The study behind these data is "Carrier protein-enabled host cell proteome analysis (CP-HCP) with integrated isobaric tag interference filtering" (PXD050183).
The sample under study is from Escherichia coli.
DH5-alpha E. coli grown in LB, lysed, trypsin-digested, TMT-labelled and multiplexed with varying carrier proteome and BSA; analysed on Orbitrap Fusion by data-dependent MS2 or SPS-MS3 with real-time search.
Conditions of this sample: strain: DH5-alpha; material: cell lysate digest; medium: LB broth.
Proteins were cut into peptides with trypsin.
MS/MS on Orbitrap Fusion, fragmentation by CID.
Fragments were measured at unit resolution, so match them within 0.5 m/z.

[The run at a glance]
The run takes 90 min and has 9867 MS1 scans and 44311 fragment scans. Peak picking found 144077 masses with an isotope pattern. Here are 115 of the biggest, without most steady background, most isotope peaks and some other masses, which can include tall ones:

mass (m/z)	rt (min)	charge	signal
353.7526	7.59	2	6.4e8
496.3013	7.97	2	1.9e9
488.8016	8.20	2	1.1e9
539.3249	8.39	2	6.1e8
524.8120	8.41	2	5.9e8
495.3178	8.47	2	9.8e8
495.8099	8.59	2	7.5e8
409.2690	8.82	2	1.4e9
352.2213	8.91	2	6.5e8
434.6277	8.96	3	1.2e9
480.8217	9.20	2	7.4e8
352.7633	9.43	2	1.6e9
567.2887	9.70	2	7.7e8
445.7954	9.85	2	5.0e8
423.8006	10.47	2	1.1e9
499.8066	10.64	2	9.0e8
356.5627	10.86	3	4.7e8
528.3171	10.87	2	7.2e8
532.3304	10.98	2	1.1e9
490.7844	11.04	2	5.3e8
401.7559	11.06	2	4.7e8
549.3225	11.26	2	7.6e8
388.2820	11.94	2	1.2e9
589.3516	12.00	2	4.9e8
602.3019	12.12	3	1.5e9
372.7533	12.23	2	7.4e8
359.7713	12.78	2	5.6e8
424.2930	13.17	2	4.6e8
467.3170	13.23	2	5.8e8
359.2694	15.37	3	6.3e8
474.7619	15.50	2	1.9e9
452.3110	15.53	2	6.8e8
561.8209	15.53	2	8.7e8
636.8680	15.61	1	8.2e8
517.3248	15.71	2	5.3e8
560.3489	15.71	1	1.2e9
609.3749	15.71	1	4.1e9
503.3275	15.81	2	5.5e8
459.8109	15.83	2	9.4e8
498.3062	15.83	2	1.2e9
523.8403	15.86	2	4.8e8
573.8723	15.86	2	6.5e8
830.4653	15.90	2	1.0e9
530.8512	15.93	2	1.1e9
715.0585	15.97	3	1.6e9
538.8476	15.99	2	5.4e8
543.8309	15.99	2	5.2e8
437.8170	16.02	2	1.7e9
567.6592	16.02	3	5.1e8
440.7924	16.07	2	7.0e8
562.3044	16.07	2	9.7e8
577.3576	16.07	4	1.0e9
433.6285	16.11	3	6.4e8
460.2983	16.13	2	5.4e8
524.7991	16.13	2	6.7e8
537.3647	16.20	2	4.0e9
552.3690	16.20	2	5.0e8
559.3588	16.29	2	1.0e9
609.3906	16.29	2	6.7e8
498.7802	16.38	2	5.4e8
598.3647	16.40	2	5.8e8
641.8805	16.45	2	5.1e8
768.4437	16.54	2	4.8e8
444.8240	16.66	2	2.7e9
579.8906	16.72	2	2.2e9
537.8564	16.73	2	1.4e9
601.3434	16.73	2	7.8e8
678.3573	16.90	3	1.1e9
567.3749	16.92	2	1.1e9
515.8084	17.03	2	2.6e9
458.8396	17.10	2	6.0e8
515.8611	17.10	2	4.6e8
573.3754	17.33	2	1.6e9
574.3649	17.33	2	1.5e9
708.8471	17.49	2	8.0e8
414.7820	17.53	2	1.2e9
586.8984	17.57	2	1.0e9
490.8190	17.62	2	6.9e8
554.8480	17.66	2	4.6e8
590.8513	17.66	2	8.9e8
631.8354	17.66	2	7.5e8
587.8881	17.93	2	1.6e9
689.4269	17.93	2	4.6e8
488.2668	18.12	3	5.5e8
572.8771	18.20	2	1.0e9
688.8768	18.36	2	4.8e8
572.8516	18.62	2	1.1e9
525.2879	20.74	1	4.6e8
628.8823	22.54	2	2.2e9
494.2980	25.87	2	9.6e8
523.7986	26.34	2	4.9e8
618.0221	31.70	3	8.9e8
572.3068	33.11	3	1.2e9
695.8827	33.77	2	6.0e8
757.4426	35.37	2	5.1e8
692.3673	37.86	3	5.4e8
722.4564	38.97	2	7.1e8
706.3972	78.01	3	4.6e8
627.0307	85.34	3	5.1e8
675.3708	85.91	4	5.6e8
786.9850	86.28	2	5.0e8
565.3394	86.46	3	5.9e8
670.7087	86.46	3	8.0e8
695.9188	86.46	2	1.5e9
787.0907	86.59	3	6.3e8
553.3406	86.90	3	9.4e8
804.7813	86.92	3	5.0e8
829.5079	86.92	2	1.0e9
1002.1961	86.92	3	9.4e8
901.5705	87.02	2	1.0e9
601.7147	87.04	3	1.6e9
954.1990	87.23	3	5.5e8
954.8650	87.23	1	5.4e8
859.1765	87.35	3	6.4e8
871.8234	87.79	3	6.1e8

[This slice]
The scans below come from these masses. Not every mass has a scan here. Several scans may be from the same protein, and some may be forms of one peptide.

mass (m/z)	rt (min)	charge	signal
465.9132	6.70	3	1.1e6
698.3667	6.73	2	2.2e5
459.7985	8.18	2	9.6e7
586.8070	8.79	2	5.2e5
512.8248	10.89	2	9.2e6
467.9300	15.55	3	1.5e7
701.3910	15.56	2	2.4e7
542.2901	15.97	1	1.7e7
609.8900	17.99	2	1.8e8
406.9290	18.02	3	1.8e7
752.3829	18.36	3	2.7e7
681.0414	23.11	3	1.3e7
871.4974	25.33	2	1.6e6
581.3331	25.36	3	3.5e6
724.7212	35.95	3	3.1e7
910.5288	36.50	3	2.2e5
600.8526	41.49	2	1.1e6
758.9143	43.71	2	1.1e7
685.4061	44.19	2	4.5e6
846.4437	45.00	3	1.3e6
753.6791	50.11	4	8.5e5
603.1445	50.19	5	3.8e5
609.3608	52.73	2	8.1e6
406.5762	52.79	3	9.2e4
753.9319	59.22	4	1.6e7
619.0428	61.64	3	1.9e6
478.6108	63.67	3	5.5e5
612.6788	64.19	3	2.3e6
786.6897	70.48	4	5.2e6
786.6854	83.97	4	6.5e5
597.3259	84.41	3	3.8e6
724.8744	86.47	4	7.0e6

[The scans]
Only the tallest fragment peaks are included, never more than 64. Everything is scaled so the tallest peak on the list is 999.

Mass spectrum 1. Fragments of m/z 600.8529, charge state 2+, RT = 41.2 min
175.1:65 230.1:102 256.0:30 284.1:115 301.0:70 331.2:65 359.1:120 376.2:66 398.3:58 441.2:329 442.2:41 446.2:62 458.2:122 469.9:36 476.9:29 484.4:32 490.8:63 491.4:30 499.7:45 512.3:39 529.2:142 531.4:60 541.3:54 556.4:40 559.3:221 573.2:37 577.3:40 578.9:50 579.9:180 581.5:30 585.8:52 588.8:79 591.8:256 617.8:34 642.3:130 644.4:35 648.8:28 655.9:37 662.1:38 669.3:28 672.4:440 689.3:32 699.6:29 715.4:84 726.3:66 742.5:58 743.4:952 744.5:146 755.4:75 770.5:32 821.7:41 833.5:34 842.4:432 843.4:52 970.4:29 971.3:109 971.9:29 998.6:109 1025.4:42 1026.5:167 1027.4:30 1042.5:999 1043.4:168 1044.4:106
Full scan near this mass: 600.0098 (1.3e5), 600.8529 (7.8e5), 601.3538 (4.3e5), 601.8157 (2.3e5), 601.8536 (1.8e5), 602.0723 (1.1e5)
Assignments: 175.1: y1 | 458.2: y3 | 529.2: y4 | 642.3: y5 | 755.4: y6 | 842.4: y7 | 359.1: b1 | 446.2: b2 | 559.3: b3 | 672.4: b4 | 743.4: b5 | 1026.5: b7 | 441.2: y3-NH3 | 512.3: y4-NH3 | 541.3: b3-H2O | 331.2: a1 | 531.4: a3 | 644.4: a4 | 715.4: a5 | 998.6: a7 | 591.8: parent-H2O^2 | 442.2: y3-NH3 isotope | 744.5: b5 isotope | 843.4: y7 isotope | 1027.4: b7 isotope
Rank 1: [+229.1629]-ESLLAPWR, secure
Protein: Xaa-Pro dipeptidase (pepQ, Q8X8I1)

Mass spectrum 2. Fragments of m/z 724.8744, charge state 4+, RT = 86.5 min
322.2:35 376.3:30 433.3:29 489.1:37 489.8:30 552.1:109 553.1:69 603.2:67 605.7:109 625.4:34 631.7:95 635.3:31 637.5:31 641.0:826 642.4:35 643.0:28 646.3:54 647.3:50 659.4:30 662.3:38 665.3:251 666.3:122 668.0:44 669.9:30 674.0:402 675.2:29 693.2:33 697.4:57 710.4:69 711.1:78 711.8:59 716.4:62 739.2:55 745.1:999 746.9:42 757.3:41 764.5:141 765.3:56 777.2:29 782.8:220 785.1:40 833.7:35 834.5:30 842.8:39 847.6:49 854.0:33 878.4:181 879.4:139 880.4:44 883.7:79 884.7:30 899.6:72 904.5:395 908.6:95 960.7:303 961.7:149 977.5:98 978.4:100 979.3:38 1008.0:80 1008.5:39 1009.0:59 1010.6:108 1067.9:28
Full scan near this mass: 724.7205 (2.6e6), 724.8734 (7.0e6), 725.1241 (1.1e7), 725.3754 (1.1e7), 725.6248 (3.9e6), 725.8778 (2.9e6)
Assignments: 322.2: y2 | 552.1: y4 | 665.3: y5 | 764.5: y6 | 878.4: y7 | 977.5: y8 | 908.6: y16^2 | 716.4: b6 | 605.7: b10^2 | 710.4: b12^2 | 960.7: b17^2 | 666.3: y5 isotope | 765.3: y6 isotope
Rank 1: [+229.1629]-TAEGGAEHVQPITGDNIVNVLDDFR, probable
Protein: Uncharacterized tRNA/rRNA methyltransferase YfiF (yfiF, P0AGJ6)

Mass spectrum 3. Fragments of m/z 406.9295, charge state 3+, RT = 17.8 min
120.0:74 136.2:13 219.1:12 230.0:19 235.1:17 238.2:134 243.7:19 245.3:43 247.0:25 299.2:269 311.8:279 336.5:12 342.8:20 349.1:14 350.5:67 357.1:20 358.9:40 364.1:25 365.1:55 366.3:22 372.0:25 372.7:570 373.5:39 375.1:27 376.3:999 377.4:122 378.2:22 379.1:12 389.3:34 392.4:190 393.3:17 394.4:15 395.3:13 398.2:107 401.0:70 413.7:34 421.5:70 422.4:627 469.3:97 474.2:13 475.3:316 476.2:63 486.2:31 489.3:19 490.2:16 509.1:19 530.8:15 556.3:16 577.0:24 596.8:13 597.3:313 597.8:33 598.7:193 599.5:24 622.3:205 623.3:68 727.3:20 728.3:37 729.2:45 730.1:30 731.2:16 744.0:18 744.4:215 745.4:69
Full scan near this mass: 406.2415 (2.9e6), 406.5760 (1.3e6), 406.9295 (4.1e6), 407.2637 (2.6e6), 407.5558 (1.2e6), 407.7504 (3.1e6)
Assignments: 376.3: y1 | 475.3: y2 | 238.2: y2^2 | 622.3: y3 | 311.8: y3^2 | 398.2: b2 | 469.3: b3 | 597.3: b4 | 744.4: b5 | 372.7: b5^2 | 422.4: b6^2 | 727.3: b5-NH3 | 299.2: a1 or b4^2 | 120.0: immonium F | 377.4: y1 isotope | 476.2: y2 isotope | 623.3: y3 isotope | 745.4: b5 isotope
Rank 1: [+229.1629]-PAAQFVK[+229.1629], secure
Protein: Phosphocarrier protein HPr (ptsH, P0AA06)

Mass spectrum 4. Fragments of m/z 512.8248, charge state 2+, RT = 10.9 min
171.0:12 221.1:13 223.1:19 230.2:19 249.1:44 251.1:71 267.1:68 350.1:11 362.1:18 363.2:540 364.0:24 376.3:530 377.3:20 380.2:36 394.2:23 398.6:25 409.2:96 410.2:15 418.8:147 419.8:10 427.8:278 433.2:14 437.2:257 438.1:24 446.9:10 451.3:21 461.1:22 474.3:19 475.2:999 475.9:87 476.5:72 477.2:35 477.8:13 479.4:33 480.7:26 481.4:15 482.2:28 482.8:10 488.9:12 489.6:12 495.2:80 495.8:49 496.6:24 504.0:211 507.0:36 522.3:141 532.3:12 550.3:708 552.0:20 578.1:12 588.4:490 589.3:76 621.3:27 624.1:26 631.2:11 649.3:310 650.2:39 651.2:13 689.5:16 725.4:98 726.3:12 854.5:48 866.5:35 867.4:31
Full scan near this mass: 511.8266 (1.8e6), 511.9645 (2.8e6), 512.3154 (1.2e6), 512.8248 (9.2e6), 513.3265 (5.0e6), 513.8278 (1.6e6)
Assignments: 376.3: y1 | 475.2: y2 | 588.4: y3 | 725.4: y4 | 363.2: y4^2 | 854.5: y5 | 427.8: y5^2 | 437.2: b4 | 550.3: b5 | 649.3: b6 | 418.8: y5-H2O^2 | 409.2: a4 | 522.3: a5 | 504.0: parent-H2O^2 | 377.3: y1 isotope | 438.1: b4 isotope | 589.3: y3 isotope | 650.2: b6 isotope | 726.3: y4 isotope
Rank 1: AVEHLVK[+229.1629], secure
Protein: Phosphocarrier protein HPr (ptsH, P0AA06)

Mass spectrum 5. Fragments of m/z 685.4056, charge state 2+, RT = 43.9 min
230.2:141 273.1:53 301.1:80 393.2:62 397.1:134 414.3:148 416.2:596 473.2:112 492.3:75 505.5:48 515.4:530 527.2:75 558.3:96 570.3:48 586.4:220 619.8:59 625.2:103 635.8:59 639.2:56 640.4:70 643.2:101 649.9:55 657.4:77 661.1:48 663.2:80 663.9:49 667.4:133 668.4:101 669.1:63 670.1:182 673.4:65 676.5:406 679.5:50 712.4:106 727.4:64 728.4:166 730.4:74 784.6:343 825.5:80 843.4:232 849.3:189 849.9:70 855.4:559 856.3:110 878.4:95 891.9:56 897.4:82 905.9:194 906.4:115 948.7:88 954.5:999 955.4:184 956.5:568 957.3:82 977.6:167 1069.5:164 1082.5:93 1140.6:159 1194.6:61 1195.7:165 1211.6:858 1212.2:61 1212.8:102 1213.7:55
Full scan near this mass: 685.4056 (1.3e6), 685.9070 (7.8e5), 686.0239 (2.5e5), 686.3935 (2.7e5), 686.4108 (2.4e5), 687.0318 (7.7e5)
Assignments: 414.3: y4 | 527.2: y5 | 640.4: y6 | 727.4: y7 | 784.6: y8 | 897.4: y9 | 954.5: y10 | 1069.5: y11 | 301.1: b1 | 416.2: b2 | 473.2: b3 | 586.4: b4 | 643.2: b5 | 730.4: b6 | 843.4: b7 | 956.5: b8 | 1195.7: b11 | 397.1: y4-NH3 | 625.2: b5-H2O | 712.4: b6-H2O | 825.5: b7-H2O | 273.1: a1 | 558.3: a4 | 676.5: parent-H2O^2 | 955.4: y10 isotope | 957.3: b8 isotope
Rank 1: [+229.1629]-ADGIGSLLPAAR, secure
Protein: Xaa-Pro dipeptidase (pepQ, Q8X8I1)

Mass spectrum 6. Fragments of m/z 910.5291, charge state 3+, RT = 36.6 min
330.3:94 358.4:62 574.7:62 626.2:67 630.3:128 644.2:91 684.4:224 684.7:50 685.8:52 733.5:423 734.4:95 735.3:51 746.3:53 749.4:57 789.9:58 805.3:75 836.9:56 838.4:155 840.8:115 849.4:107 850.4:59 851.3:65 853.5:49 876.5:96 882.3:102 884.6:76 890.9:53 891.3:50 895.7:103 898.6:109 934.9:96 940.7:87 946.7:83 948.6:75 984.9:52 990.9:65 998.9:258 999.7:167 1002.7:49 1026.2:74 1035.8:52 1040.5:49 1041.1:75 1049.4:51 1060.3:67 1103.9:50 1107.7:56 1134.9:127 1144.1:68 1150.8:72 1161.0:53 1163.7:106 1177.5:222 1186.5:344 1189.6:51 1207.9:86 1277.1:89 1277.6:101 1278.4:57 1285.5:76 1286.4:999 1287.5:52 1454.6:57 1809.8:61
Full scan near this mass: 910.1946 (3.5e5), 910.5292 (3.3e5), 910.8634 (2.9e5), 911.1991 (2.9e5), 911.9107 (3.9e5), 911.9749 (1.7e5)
Assignments: 733.5: y4 | 574.7: y6^2 | 789.9: y10^2 | 840.8: y11^2 | 890.9: y12^2 | 940.7: y13^2 | 1040.5: y15^2 | 1186.5: y18^2 | 849.4: b6 | 948.6: b7 | 1049.4: b8 | 998.9: b15^2 | 1103.9: b17^2 | 882.3: y12-H2O^2 | 330.3: a1 | 1177.5: b18^2 or y18-H2O^2 | 734.4: y4 isotope | 850.4: b6 isotope
Rank 1: [+229.1629]-QAGYTVVTTSSEQGK[+229.1629]PLFK[+229.1629] at M+1, probable
Protein: Uncharacterized tRNA/rRNA methyltransferase YfiF (yfiF, P0AGJ6)

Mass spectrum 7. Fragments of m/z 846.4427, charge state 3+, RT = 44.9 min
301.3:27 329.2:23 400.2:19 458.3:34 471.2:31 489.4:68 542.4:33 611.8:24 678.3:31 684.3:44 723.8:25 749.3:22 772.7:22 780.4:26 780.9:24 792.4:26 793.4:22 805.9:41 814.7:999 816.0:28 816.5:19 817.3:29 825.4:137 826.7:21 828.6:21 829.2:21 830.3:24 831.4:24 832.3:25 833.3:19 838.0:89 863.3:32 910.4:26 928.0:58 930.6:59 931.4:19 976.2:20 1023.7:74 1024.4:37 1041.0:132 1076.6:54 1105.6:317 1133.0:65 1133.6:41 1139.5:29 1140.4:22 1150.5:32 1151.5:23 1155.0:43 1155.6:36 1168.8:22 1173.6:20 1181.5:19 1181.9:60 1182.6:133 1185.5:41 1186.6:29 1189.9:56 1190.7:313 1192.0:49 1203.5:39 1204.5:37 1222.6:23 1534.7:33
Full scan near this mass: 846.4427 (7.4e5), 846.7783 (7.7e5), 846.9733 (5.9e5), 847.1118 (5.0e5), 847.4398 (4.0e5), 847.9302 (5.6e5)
Assignments: 458.3: y4 | 838.0: y14^2 | 930.6: y16^2 | 1222.6: b9 | 976.2: b15^2 | 1041.0: b16^2 | 1133.0: b18^2 | 1133.6: b8-H2O | 301.3: a1
Rank 1: [+229.1629]-VYGENAC[+57.0215]QALFQSRPEAIVR, secure
Protein: Uncharacterized tRNA/rRNA methyltransferase YfiF (yfiF, P0AGJ6)

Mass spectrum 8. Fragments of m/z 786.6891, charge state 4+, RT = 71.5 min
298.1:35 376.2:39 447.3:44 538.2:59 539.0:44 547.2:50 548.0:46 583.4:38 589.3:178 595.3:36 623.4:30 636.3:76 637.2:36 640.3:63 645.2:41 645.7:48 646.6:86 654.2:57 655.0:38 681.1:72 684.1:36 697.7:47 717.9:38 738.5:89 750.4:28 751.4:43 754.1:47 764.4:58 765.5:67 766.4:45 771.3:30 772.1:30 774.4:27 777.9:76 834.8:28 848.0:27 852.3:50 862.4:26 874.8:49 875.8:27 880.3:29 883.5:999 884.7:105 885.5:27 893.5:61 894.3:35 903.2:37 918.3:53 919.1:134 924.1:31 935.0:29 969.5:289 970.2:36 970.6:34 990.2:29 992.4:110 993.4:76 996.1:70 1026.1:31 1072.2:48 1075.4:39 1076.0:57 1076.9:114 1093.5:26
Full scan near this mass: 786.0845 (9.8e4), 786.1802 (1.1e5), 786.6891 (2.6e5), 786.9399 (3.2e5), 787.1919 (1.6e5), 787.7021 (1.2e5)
Assignments: 376.2: y1 | 750.4: y4 | 883.5: y14^2 | 589.3: y14^3 | 919.1: y15^2 | 969.5: y16^2 | 1026.1: y17^2 | 1076.9: y18^2 | 636.3: b3 | 764.4: b4 | 893.5: b5 | 992.4: b6 | 1093.5: b7 | 738.5: b11^2 | 637.2: b3 isotope | 894.3: b5 isotope | 993.4: b6 isotope
Rank 1: [+229.1629]-MFQQEVTITAPN[+0.9840]GLHTRPAAQFVK[+229.1629], favoured; or [+229.1629]-MFQQEVTITAPNGLHTRPAAQ[+0.9840]FVK[+229.1629], outside chance
Protein: Phosphocarrier protein HPr (ptsH, P0AA06)

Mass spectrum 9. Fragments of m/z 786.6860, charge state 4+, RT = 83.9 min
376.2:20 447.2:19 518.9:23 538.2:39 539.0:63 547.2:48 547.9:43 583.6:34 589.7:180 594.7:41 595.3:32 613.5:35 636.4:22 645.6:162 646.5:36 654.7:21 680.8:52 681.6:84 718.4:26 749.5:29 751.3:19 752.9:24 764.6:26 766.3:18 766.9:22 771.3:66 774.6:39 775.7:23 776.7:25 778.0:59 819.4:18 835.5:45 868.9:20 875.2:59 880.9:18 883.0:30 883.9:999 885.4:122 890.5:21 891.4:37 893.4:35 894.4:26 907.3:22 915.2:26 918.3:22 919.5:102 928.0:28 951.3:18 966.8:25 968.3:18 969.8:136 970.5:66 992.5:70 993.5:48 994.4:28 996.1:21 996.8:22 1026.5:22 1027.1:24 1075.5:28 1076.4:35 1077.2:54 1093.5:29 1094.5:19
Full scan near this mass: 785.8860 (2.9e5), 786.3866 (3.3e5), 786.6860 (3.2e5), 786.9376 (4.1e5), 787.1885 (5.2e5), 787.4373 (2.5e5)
Assignments: 778.0: y12^2 | 883.9: y14^2 | 589.7: y14^3 | 969.8: y16^2 | 636.4: b3 | 992.5: b6 | 1093.5: b7 | 993.5: b6 isotope | 1094.5: b7 isotope
Rank 1: [+229.1629]-MFQQEVTITAPNGLHTRPAAQ[+0.9840]FVK[+229.1629], favoured; or [+229.1629]-MFQQEVTITAPN[+0.9840]GLHTRPAAQFVK[+229.1629], outside chance
Protein: Phosphocarrier protein HPr (ptsH, P0AA06)

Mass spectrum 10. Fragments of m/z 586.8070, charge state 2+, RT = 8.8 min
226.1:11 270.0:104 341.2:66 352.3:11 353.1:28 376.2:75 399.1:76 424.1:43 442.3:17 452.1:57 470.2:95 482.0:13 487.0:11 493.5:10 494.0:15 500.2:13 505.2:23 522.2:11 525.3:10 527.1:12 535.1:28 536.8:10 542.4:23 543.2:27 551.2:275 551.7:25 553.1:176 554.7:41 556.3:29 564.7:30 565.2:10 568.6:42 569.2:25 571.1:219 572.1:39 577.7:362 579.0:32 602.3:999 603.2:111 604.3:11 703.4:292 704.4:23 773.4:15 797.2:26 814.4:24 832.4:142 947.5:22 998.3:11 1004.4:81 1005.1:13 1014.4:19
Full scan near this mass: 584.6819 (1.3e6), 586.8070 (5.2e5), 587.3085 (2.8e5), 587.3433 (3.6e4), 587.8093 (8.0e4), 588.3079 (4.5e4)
Assignments: 376.2: y1 | 505.2: y2 | 602.3: y3 | 703.4: y4 | 832.4: y5 | 947.5: y6 | 1004.4: y7 | 551.2: y8^2 | 341.2: b4 | 470.2: b5 | 571.1: b6 | 797.2: b8 | 814.4: y5-H2O | 452.1: b5-H2O | 553.1: b6-H2O | 543.2: a6 | 577.7: parent-H2O^2 | 572.1: b6 isotope | 603.2: y3 isotope | 704.4: y4 isotope
Rank 1: APGDETPEK[+229.1629], secure
Protein: Uncharacterized tRNA/rRNA methyltransferase YfiF (yfiF, P0AGJ6)

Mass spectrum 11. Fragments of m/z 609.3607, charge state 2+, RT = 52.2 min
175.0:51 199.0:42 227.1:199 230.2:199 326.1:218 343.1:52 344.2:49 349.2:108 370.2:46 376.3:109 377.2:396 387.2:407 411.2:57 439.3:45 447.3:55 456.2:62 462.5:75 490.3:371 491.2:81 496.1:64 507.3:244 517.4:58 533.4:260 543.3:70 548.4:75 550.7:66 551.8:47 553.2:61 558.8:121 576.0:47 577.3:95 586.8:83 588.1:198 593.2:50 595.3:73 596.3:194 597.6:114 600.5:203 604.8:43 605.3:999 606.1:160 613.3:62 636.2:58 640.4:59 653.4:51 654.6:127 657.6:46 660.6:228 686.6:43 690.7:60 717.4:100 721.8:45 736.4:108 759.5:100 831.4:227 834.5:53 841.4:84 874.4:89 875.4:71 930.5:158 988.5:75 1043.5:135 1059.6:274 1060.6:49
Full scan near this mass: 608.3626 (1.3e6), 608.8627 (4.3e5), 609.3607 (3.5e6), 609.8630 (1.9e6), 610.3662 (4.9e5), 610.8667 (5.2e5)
Assignments: 175.0: y1 | 387.2: y3 | 613.3: y5 | 841.4: y7 | 377.2: b1 | 490.3: b2 | 605.3: b3 | 831.4: b5 | 930.5: b6 | 1043.5: b7 | 370.2: y3-NH3 | 595.3: y5-H2O | 596.3: y5-NH3 | 349.2: a1 | 577.3: a3 | 600.5: parent-H2O^2 | 491.2: b2 isotope | 606.1: b3 isotope
Rank 1: [+229.1629]-FIDPEVLR, secure
Protein: Uncharacterized tRNA/rRNA methyltransferase YfiF (yfiF, P0AGJ6)

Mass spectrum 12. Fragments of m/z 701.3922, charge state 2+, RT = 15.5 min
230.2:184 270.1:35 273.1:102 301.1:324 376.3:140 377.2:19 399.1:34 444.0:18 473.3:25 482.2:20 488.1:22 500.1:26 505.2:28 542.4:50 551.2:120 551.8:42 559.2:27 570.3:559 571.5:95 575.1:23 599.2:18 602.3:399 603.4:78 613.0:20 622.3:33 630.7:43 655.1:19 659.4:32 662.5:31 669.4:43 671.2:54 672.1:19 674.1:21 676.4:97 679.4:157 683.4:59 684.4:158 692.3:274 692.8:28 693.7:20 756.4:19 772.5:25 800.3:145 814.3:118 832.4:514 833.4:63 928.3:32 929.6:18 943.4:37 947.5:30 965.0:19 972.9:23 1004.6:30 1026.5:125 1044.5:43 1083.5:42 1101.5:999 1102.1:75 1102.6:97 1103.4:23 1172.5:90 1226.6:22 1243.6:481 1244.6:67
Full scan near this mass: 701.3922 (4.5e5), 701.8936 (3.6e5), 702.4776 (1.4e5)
Compared with scan 10, this peptide measures about 229.17 Da heavier. The peaks in common include scan 10's y1, y2, y3, y5, y6, y7 and y8^2. Shifted by that mass: scan 10's b4 to 570.3, b6 to 800.3, b8 to 1026.5.
Assignments: 376.3: y1 | 505.2: y2 | 602.3: y3 | 832.4: y5 | 947.5: y6 | 1004.6: y7 | 1101.5: y8 | 551.2: y8^2 | 301.1: b1 | 570.3: b4 | 800.3: b6 | 1026.5: b8 | 488.1: y2-NH3 | 814.3: y5-H2O | 1083.5: y8-H2O | 273.1: a1 | 692.3: parent-H2O^2 | 377.2: y1 isotope | 603.4: y3 isotope | 833.4: y5 isotope
Rank 1: [+229.1629]-APGDETPEK[+229.1629], secure
Protein: Uncharacterized tRNA/rRNA methyltransferase YfiF (yfiF, P0AGJ6)

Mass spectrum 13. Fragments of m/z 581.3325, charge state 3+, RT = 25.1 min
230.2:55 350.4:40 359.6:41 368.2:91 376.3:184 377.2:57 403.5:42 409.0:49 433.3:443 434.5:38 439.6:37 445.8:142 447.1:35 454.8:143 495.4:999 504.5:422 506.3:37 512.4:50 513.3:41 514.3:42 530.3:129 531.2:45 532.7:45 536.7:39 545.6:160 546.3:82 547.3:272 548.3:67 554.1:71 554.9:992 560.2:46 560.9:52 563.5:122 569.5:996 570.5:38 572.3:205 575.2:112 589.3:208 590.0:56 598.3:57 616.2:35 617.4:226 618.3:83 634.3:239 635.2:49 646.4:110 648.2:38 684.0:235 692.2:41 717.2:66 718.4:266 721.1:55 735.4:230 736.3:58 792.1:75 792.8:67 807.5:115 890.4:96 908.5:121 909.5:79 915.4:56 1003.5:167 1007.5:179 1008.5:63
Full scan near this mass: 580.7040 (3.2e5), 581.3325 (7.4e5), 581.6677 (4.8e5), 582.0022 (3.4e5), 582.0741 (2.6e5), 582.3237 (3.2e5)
Assignments: 376.3: y1 | 433.3: y2 | 547.3: y3 | 634.3: y4 | 735.4: y5 | 368.2: y5^2 | 807.5: b5 | 908.5: b6 | 454.8: b6^2 | 1007.5: b7 | 504.5: b7^2 | 554.9: b8^2 | 598.3: b9^2 | 684.0: b11^2 | 530.3: y3-NH3 | 617.4: y4-NH3 | 718.4: y5-NH3 | 445.8: b6-H2O^2 | 495.4: b7-H2O^2 | 646.4: b10-H2O^2 | 589.3: y9^2 or b9-H2O^2 | 531.2: y3-NH3 isotope | 548.3: y3 isotope | 618.3: y4-NH3 isotope | 635.2: y4 isotope | 736.3: y5 isotope | 909.5: b6 isotope | 1008.5: b7 isotope
Rank 1: [+229.1629]-FTSEITVTSNGK[+229.1629], secure
Protein: Phosphocarrier protein HPr (ptsH, P0AA06)

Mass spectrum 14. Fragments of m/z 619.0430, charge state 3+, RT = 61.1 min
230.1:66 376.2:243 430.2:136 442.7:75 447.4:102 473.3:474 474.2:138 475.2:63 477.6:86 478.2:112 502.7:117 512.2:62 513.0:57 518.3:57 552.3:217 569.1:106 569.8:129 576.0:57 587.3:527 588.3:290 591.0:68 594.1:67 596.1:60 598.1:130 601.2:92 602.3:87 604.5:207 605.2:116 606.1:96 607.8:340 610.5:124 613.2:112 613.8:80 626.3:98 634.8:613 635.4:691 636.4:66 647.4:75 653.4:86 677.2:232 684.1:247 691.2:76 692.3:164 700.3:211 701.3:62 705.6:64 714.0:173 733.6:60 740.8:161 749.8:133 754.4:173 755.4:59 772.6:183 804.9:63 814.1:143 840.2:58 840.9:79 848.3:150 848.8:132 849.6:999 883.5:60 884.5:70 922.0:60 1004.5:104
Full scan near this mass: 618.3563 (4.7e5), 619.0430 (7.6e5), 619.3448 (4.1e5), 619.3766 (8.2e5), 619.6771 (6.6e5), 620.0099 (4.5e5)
Assignments: 376.2: y1 | 473.3: y2 | 587.3: y3 | 700.3: y4 | 607.8: y9^2 | 754.4: b5 | 883.5: b6 | 634.8: b10^2 | 740.8: b12^2 | 884.5: y6-NH3 | 512.2: b8-H2O^2 | 477.6: b7^2 or y7-H2O^2 | 613.2: parent-H2O^3 | 474.2: y2 isotope | 701.3: y4 isotope | 755.4: b5 isotope
Rank 1: [+229.1629]-LQLGIEASNINPK[+229.1629], secure
Protein: Xaa-Pro dipeptidase (pepQ, Q8X8I1)

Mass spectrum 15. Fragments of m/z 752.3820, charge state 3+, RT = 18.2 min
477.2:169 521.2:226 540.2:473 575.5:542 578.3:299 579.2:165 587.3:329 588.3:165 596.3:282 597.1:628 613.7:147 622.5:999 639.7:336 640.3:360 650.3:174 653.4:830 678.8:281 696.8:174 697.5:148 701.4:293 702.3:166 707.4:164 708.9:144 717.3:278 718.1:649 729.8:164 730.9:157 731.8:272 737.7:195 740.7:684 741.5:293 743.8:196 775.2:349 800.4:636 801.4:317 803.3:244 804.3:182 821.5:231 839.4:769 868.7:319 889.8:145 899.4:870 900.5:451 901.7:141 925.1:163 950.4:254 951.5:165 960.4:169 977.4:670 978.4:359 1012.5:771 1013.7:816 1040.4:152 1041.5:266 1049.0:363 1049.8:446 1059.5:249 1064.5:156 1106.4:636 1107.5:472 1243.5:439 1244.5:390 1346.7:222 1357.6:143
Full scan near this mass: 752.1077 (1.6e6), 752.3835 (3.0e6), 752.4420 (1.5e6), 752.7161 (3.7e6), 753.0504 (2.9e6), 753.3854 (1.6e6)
Assignments: 521.2: y4 | 650.3: y5 | 977.4: y8 | 1106.4: y9 | 1243.5: y10 | 622.5: y10^2 | 678.8: y11^2 | 587.3: b3 | 701.4: b4 | 800.4: b5 | 899.4: b6 | 1012.5: b7 | 575.5: b8^2 | 640.3: b9^2 | 696.8: b10^2 | 803.3: b12^2 | 925.1: b14^2 | 1041.5: b16^2 | 960.4: y8-NH3 | 588.3: b3 isotope | 702.3: b4 isotope | 801.4: b5 isotope | 900.5: b6 isotope | 978.4: y8 isotope | 1107.5: y9 isotope | 1244.5: y10 isotope
Rank 1: [+229.1629]-IEDNVVIHENNVENMTR, secure
Protein: Xaa-Pro dipeptidase (pepQ, Q8X8I1)

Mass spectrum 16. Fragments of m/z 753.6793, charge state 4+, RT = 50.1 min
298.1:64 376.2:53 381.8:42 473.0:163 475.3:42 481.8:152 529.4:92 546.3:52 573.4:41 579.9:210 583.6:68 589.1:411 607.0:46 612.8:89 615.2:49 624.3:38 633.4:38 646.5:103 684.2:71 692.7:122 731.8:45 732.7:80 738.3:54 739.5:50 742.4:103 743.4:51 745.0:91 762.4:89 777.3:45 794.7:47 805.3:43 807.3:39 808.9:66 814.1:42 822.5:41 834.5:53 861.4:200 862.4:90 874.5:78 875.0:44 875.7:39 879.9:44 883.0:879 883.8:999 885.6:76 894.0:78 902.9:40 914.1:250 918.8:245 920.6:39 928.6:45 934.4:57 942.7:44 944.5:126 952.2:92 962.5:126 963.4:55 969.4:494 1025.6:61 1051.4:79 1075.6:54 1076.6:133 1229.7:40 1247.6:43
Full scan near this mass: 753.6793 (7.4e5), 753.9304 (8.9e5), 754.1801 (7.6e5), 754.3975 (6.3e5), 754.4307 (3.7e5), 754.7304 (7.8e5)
Assignments: 376.2: y1 | 475.3: y2 | 573.4: y8^2 | 692.7: y10^2 | 834.5: y13^2 | 883.0: y14^2 | 589.1: y14^3 | 918.8: y15^2 | 612.8: y15^3 | 969.4: y16^2 | 646.5: y16^3 | 1025.6: y17^2 | 1076.6: y18^2 | 633.4: b3 | 762.4: b4 | 861.4: b5 | 962.5: b6 | 481.8: b6^2 | 1075.6: b7 | 1247.6: b9 | 883.8: b14^2 | 944.5: b6-H2O | 862.4: b5 isotope | 963.4: b6 isotope
Rank 1: [+229.1629]-FQQEVTITAPNGLHTRPAAQFVK[+229.1629], secure
Protein: Phosphocarrier protein HPr (ptsH, P0AA06)

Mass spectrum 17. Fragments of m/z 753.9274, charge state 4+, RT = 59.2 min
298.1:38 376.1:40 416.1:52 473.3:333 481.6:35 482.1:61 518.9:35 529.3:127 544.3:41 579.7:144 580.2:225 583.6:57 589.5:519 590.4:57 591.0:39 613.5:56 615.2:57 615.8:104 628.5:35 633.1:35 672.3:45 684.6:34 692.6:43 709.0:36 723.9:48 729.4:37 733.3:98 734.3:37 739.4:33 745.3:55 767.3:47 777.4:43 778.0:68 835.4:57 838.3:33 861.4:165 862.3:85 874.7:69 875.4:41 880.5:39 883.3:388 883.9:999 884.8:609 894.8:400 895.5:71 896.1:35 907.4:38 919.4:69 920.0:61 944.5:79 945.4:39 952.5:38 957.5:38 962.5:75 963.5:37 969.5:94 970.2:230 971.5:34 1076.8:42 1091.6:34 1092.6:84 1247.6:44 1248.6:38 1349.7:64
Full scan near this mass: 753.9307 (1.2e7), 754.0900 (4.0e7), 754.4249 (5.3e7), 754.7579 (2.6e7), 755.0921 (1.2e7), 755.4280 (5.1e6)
Compared with scan 16, this peptide measures about 0.99 Da heavier. The peaks in common include that scan's b5, b6, b9, y14^2, y14^3, y16^2 and y18^2.
Assignments: 777.4: y12^2 | 883.3: y14^2 | 589.5: y14^3 | 969.5: y16^2 | 1076.8: y18^2 | 861.4: b5 | 962.5: b6 | 1247.6: b9 | 733.3: y4-NH3 | 971.5: y7-H2O | 944.5: b6-H2O | 734.3: y4-NH3 isotope | 862.3: b5 isotope | 963.5: b6 isotope | 1248.6: b9 isotope
Rank 1: [+229.1629]-FQQEVTITAPN[+0.9840]GLHTRPAAQFVK[+229.1629], probable
Protein: Phosphocarrier protein HPr (ptsH, P0AA06)

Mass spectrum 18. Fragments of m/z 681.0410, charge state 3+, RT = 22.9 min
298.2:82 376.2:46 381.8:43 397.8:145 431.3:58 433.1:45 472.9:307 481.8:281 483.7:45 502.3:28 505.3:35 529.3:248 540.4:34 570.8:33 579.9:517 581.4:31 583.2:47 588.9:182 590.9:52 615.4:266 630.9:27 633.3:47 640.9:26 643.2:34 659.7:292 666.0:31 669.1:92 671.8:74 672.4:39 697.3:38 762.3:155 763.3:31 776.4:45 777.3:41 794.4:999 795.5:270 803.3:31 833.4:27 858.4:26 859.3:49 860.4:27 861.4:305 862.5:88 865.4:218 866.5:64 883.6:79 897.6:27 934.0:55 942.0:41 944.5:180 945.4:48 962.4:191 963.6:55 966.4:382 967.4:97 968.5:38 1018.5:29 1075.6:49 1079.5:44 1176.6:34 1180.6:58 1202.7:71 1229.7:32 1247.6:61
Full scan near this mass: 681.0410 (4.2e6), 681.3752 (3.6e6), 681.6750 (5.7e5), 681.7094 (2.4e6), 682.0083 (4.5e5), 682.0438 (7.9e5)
Compared with scan 16, this peptide measures about 970.59 Da lighter. Recurring here: that scan's b3, b4, b5, b6, b6^2, b7, b9 and b14^2. Shifted by that mass, divided by the ion's charge: scan 16's y14^2 to 397.8 (y7^2 here), y15^2 to 433.1 (y8^2 here), y16^2 to 483.7 (y9^2 here), y17^2 to 540.4 (y10^2 here), y18^2 to 590.9 (y11^2 here).
Assignments: 583.2: y5 | 697.3: y6 | 794.4: y7 | 397.8: y7^2 | 865.4: y8 | 433.1: y8^2 | 966.4: y9 | 483.7: y9^2 | 1079.5: y10 | 540.4: y10^2 | 1180.6: y11 | 590.9: y11^2 | 505.3: b2 | 633.3: b3 | 762.3: b4 | 861.4: b5 | 962.4: b6 | 481.8: b6^2 | 1075.6: b7 | 1176.6: b8 | 588.9: b8^2 | 1247.6: b9 | 883.6: b14^2 | 934.0: b15^2 | 776.4: y7-H2O | 944.5: b6-H2O | 579.9: b8-H2O^2 | 1229.7: b9-H2O | 615.4: b9-H2O^2 or b3-H2O | 763.3: b4 isotope | 795.5: y7 isotope | 862.5: b5 isotope | 866.5: y8 isotope | 963.6: b6 isotope | 967.4: y9 isotope
Rank 1: [+229.1629]-FQQEVTITAPNGLHTR, secure
Protein: Phosphocarrier protein HPr (ptsH, P0AA06)

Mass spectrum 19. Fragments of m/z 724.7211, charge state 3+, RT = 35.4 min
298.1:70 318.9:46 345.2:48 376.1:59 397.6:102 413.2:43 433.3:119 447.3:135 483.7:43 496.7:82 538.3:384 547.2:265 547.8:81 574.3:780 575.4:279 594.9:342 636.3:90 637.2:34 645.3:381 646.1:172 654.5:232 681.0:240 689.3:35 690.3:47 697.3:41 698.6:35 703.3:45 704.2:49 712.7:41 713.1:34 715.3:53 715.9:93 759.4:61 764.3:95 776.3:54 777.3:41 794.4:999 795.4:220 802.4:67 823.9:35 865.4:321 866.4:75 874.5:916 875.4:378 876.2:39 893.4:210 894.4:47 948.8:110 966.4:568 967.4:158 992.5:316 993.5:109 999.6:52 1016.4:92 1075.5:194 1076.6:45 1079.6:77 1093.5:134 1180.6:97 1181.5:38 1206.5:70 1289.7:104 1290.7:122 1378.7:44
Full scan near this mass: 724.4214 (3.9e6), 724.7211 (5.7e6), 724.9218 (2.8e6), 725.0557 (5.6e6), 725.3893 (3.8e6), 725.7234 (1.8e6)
Relative to scan 18, this peptide measures about 131.04 Da heavier. Shared peaks include that scan's y7, y7^2, y8, y8^2, y9, y9^2, y10 and y11. Shifted by that mass: that scan's b2 to 636.3 (b3 here), b3 to 764.3 (b4 here), b4 to 893.4 (b5 here), b5 to 992.5 (b6 here), b6 to 1093.5 (b7 here).
Assignments: 413.2: y3 | 697.3: y6 | 794.4: y7 | 397.6: y7^2 | 865.4: y8 | 433.3: y8^2 | 966.4: y9 | 483.7: y9^2 | 1079.6: y10 | 1180.6: y11 | 636.3: b3 | 764.3: b4 | 893.4: b5 | 447.3: b5^2 | 992.5: b6 | 496.7: b6^2 | 1093.5: b7 | 547.2: b7^2 | 1206.5: b8 | 654.5: b9^2 | 1378.7: b10 | 948.8: b15^2 | 999.6: b16^2 | 776.3: y7-H2O | 1075.5: b7-H2O | 594.9: b8-H2O^2 | 1289.7: b9-H2O | 1290.7: b9-NH3 | 645.3: b9-H2O^2 | 681.0: b10-H2O^2 | 637.2: b3 isotope | 866.4: y8 isotope | 894.4: b5 isotope | 967.4: y9 isotope | 993.5: b6 isotope | 1076.6: b7-H2O isotope | 1181.5: y11 isotope
Rank 1: [+229.1629]-MFQQEVTITAPNGLHTR, secure
Protein: Phosphocarrier protein HPr (ptsH, P0AA06)

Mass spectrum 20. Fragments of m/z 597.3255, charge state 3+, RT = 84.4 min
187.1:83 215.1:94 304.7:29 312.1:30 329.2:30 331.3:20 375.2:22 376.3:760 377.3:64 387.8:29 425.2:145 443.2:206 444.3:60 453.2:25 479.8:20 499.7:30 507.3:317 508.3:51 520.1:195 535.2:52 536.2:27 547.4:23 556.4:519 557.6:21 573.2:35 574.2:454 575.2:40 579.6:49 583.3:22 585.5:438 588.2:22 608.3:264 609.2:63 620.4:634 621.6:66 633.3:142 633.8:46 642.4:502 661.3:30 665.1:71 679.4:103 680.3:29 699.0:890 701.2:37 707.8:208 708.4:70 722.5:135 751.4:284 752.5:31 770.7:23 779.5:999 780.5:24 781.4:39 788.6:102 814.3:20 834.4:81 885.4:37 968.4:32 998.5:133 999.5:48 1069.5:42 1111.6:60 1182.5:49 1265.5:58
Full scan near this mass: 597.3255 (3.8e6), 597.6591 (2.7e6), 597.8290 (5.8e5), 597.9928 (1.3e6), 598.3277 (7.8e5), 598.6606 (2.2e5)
Assignments: 376.3: y1 | 507.3: y2 | 608.3: y3 | 304.7: y3^2 | 679.4: y4 | 788.6: y12^2 | 215.1: b2 | 329.2: b3 | 573.2: b5 | 701.2: b6 | 814.3: b7 | 885.4: b8 | 443.2: b8^2 | 998.5: b9 | 499.7: b9^2 | 1111.6: b10 | 556.4: b10^2 | 1182.5: b11 | 642.4: b12^2 | 707.8: b13^2 | 661.3: y4-H2O | 479.8: y7-H2O^2 | 722.5: y11-H2O^2 | 779.5: y12-H2O^2 | 312.1: b3-NH3 | 633.3: b12-H2O^2 | 699.0: b13-H2O^2 | 187.1: a2 | 377.3: y1 isotope | 508.3: y2 isotope | 609.2: y3 isotope | 680.3: y4 isotope | 999.5: b9 isotope
Rank 1: DVNDEQLALIATMK[+229.1629], secure
Protein: Xaa-Pro dipeptidase (pepQ, Q8X8I1)

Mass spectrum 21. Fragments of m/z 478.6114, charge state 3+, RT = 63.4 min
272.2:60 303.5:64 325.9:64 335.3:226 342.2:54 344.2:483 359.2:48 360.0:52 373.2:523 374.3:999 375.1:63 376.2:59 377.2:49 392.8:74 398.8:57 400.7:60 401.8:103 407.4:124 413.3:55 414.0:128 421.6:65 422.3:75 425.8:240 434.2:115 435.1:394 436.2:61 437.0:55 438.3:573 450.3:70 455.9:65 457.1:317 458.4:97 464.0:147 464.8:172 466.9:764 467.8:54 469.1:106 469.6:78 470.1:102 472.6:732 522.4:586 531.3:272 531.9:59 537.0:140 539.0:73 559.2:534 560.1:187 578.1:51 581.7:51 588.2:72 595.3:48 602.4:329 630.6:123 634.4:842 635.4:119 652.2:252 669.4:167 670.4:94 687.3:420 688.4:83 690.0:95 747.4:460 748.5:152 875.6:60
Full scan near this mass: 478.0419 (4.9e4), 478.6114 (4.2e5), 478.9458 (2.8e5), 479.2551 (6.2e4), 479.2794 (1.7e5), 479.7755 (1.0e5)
Assignments: 272.2: y2 | 373.2: y3 | 559.2: y5 | 687.3: y6 | 344.2: y6^2 | 400.7: y7^2 | 634.4: b3 | 747.4: b4 | 875.6: b5 | 438.3: b5^2 | 531.3: b7^2 | 630.6: b9^2 | 335.3: y6-H2O^2 | 522.4: b7-H2O^2 | 560.1: y5 isotope | 635.4: b3 isotope | 688.4: y6 isotope | 748.5: b4 isotope
Rank 1: [+229.1629]-AWFIQSVTPR, secure
Protein: Uncharacterized tRNA/rRNA methyltransferase YfiF (yfiF, P0AGJ6)

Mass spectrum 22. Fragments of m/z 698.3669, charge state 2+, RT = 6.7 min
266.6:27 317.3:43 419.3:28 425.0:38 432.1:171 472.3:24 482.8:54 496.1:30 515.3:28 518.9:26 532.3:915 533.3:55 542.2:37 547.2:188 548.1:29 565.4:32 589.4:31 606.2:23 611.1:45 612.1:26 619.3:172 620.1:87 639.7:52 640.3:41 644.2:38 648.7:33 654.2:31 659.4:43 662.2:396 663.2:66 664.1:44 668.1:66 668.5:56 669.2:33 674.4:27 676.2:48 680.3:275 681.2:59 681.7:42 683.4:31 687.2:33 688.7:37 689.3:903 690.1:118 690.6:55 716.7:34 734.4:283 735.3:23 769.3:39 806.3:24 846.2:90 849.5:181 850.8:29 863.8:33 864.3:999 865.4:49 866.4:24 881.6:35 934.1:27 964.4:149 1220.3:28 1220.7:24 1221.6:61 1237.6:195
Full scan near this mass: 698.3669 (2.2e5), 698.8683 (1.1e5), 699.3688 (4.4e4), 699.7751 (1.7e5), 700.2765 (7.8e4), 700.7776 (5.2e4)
Assignments: 532.3: y2 | 734.4: y4 | 849.5: y5 | 964.4: y6 | 482.8: y6^2 | 317.3: b1 | 432.1: b2 | 547.2: b3 | 662.2: b4 | 864.3: b6 | 1221.6: b7 | 515.3: y2-NH3 | 644.2: b4-H2O | 846.2: b6-H2O | 689.3: parent-H2O^2 | 533.3: y2 isotope | 548.1: b3 isotope | 663.2: b4 isotope | 735.3: y4 isotope | 865.4: b6 isotope
Rank 1: [+229.1629]-SDDDSDK[+229.1629]R, secure
Protein: Uncharacterized tRNA/rRNA methyltransferase YfiF (yfiF, P0AGJ6)

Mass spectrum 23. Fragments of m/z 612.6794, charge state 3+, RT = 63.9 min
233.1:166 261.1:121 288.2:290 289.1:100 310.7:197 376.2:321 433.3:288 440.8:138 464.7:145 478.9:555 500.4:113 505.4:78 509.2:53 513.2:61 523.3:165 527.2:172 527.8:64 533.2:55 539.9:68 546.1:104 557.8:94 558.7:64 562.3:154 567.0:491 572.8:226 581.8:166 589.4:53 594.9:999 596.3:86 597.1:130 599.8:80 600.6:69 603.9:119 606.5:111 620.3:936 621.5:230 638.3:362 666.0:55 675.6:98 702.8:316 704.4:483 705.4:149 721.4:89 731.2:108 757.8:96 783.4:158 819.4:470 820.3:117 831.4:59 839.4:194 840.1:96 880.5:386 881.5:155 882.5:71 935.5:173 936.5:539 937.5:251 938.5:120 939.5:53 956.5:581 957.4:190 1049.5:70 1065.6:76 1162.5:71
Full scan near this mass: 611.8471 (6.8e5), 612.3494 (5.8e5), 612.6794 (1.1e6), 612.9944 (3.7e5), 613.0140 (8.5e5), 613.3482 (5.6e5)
Assignments: 376.2: y1 | 523.3: y2 | 620.3: y3 | 310.7: y3^2 | 783.4: y4 | 880.5: y5 | 440.8: y5^2 | 509.2: y6^2 | 567.0: y7^2 | 589.4: b3 | 704.4: b4 | 819.4: b5 | 956.5: b6 | 478.9: b6^2 | 527.2: b7^2 | 731.2: b10^2 | 505.4: y2-H2O | 557.8: y7-H2O^2 | 599.8: b8-H2O^2 | 621.5: y3 isotope | 705.4: b4 isotope | 820.3: b5 isotope | 881.5: y5 isotope | 957.4: b6 isotope
Rank 1: [+229.1629]-VFLDDHPYPFK[+229.1629], secure
Protein: Xaa-Pro dipeptidase (pepQ, Q8X8I1)

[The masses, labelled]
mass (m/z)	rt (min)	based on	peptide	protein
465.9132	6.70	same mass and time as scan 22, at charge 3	[+229.1629]-SDDDSDK[+229.1629]R	yfiF
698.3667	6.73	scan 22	[+229.1629]-SDDDSDK[+229.1629]R	yfiF
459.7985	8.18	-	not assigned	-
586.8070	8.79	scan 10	APGDETPEK[+229.1629]	yfiF
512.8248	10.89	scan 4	AVEHLVK[+229.1629]	ptsH
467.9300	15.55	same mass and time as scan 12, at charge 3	[+229.1629]-APGDETPEK[+229.1629]	yfiF
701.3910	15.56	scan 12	[+229.1629]-APGDETPEK[+229.1629]	yfiF
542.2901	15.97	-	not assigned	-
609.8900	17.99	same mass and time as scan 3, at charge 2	[+229.1629]-PAAQFVK[+229.1629]	ptsH
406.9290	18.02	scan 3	[+229.1629]-PAAQFVK[+229.1629]	ptsH
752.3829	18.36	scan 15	[+229.1629]-IEDNVVIHENNVENMTR	pepQ
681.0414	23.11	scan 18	[+229.1629]-FQQEVTITAPNGLHTR	ptsH
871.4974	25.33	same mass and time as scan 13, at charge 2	[+229.1629]-FTSEITVTSNGK[+229.1629]	ptsH
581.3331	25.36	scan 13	[+229.1629]-FTSEITVTSNGK[+229.1629]	ptsH
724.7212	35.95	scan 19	[+229.1629]-MFQQEVTITAPNGLHTR	ptsH
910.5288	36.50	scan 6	[+229.1629]-QAGYTVVTTSSEQGK[+229.1629]PLFK[+229.1629] at M+1	yfiF
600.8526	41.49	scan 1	[+229.1629]-ESLLAPWR	pepQ
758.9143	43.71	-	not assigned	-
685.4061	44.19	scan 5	[+229.1629]-ADGIGSLLPAAR	pepQ
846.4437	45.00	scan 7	[+229.1629]-VYGENAC[+57.0215]QALFQSRPEAIVR	yfiF
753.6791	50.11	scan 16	[+229.1629]-FQQEVTITAPNGLHTRPAAQFVK[+229.1629]	ptsH
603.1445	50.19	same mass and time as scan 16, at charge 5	[+229.1629]-FQQEVTITAPNGLHTRPAAQFVK[+229.1629]	ptsH
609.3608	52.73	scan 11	[+229.1629]-FIDPEVLR	yfiF
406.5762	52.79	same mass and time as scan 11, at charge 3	[+229.1629]-FIDPEVLR	yfiF
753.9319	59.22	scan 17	[+229.1629]-FQQEVTITAPN[+0.9840]GLHTRPAAQFVK[+229.1629]	ptsH
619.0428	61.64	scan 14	[+229.1629]-LQLGIEASNINPK[+229.1629]	pepQ
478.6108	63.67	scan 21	[+229.1629]-AWFIQSVTPR	yfiF
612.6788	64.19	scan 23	[+229.1629]-VFLDDHPYPFK[+229.1629]	pepQ
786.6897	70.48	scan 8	[+229.1629]-MFQQEVTITAPN[+0.9840]GLHTRPAAQFVK[+229.1629] (site uncertain)	ptsH
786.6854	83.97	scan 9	[+229.1629]-MFQQEVTITAPNGLHTRPAAQ[+0.9840]FVK[+229.1629] (site uncertain)	ptsH
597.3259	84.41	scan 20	DVNDEQLALIATMK[+229.1629]	pepQ
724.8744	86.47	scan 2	[+229.1629]-TAEGGAEHVQPITGDNIVNVLDDFR	yfiF

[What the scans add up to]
- Scans 1, 5, 14, 15, 20 and 23: 6 peptides of Xaa-Pro dipeptidase (pepQ, Q8X8I1). These scans cover residues 41-51, 112-123, 137-149, 276-289, 391-398 and 422-438 of its 443 residues.
- Scans 2, 6, 7, 10, 11, 12, 21 and 22: 7 peptides of Uncharacterized tRNA/rRNA methyltransferase YfiF (yfiF, P0AGJ6). These scans cover residues 19-26, 75-83, 94-101, 110-139 and 242-285 of its 345 residues.
- Scans 3, 4, 8, 9, 13, 16, 17, 18 and 19: 7 peptides of Phosphocarrier protein HPr (ptsH, P0AA06). These scans cover residues 1-24, 29-40 and 73-79 of its 85 residues.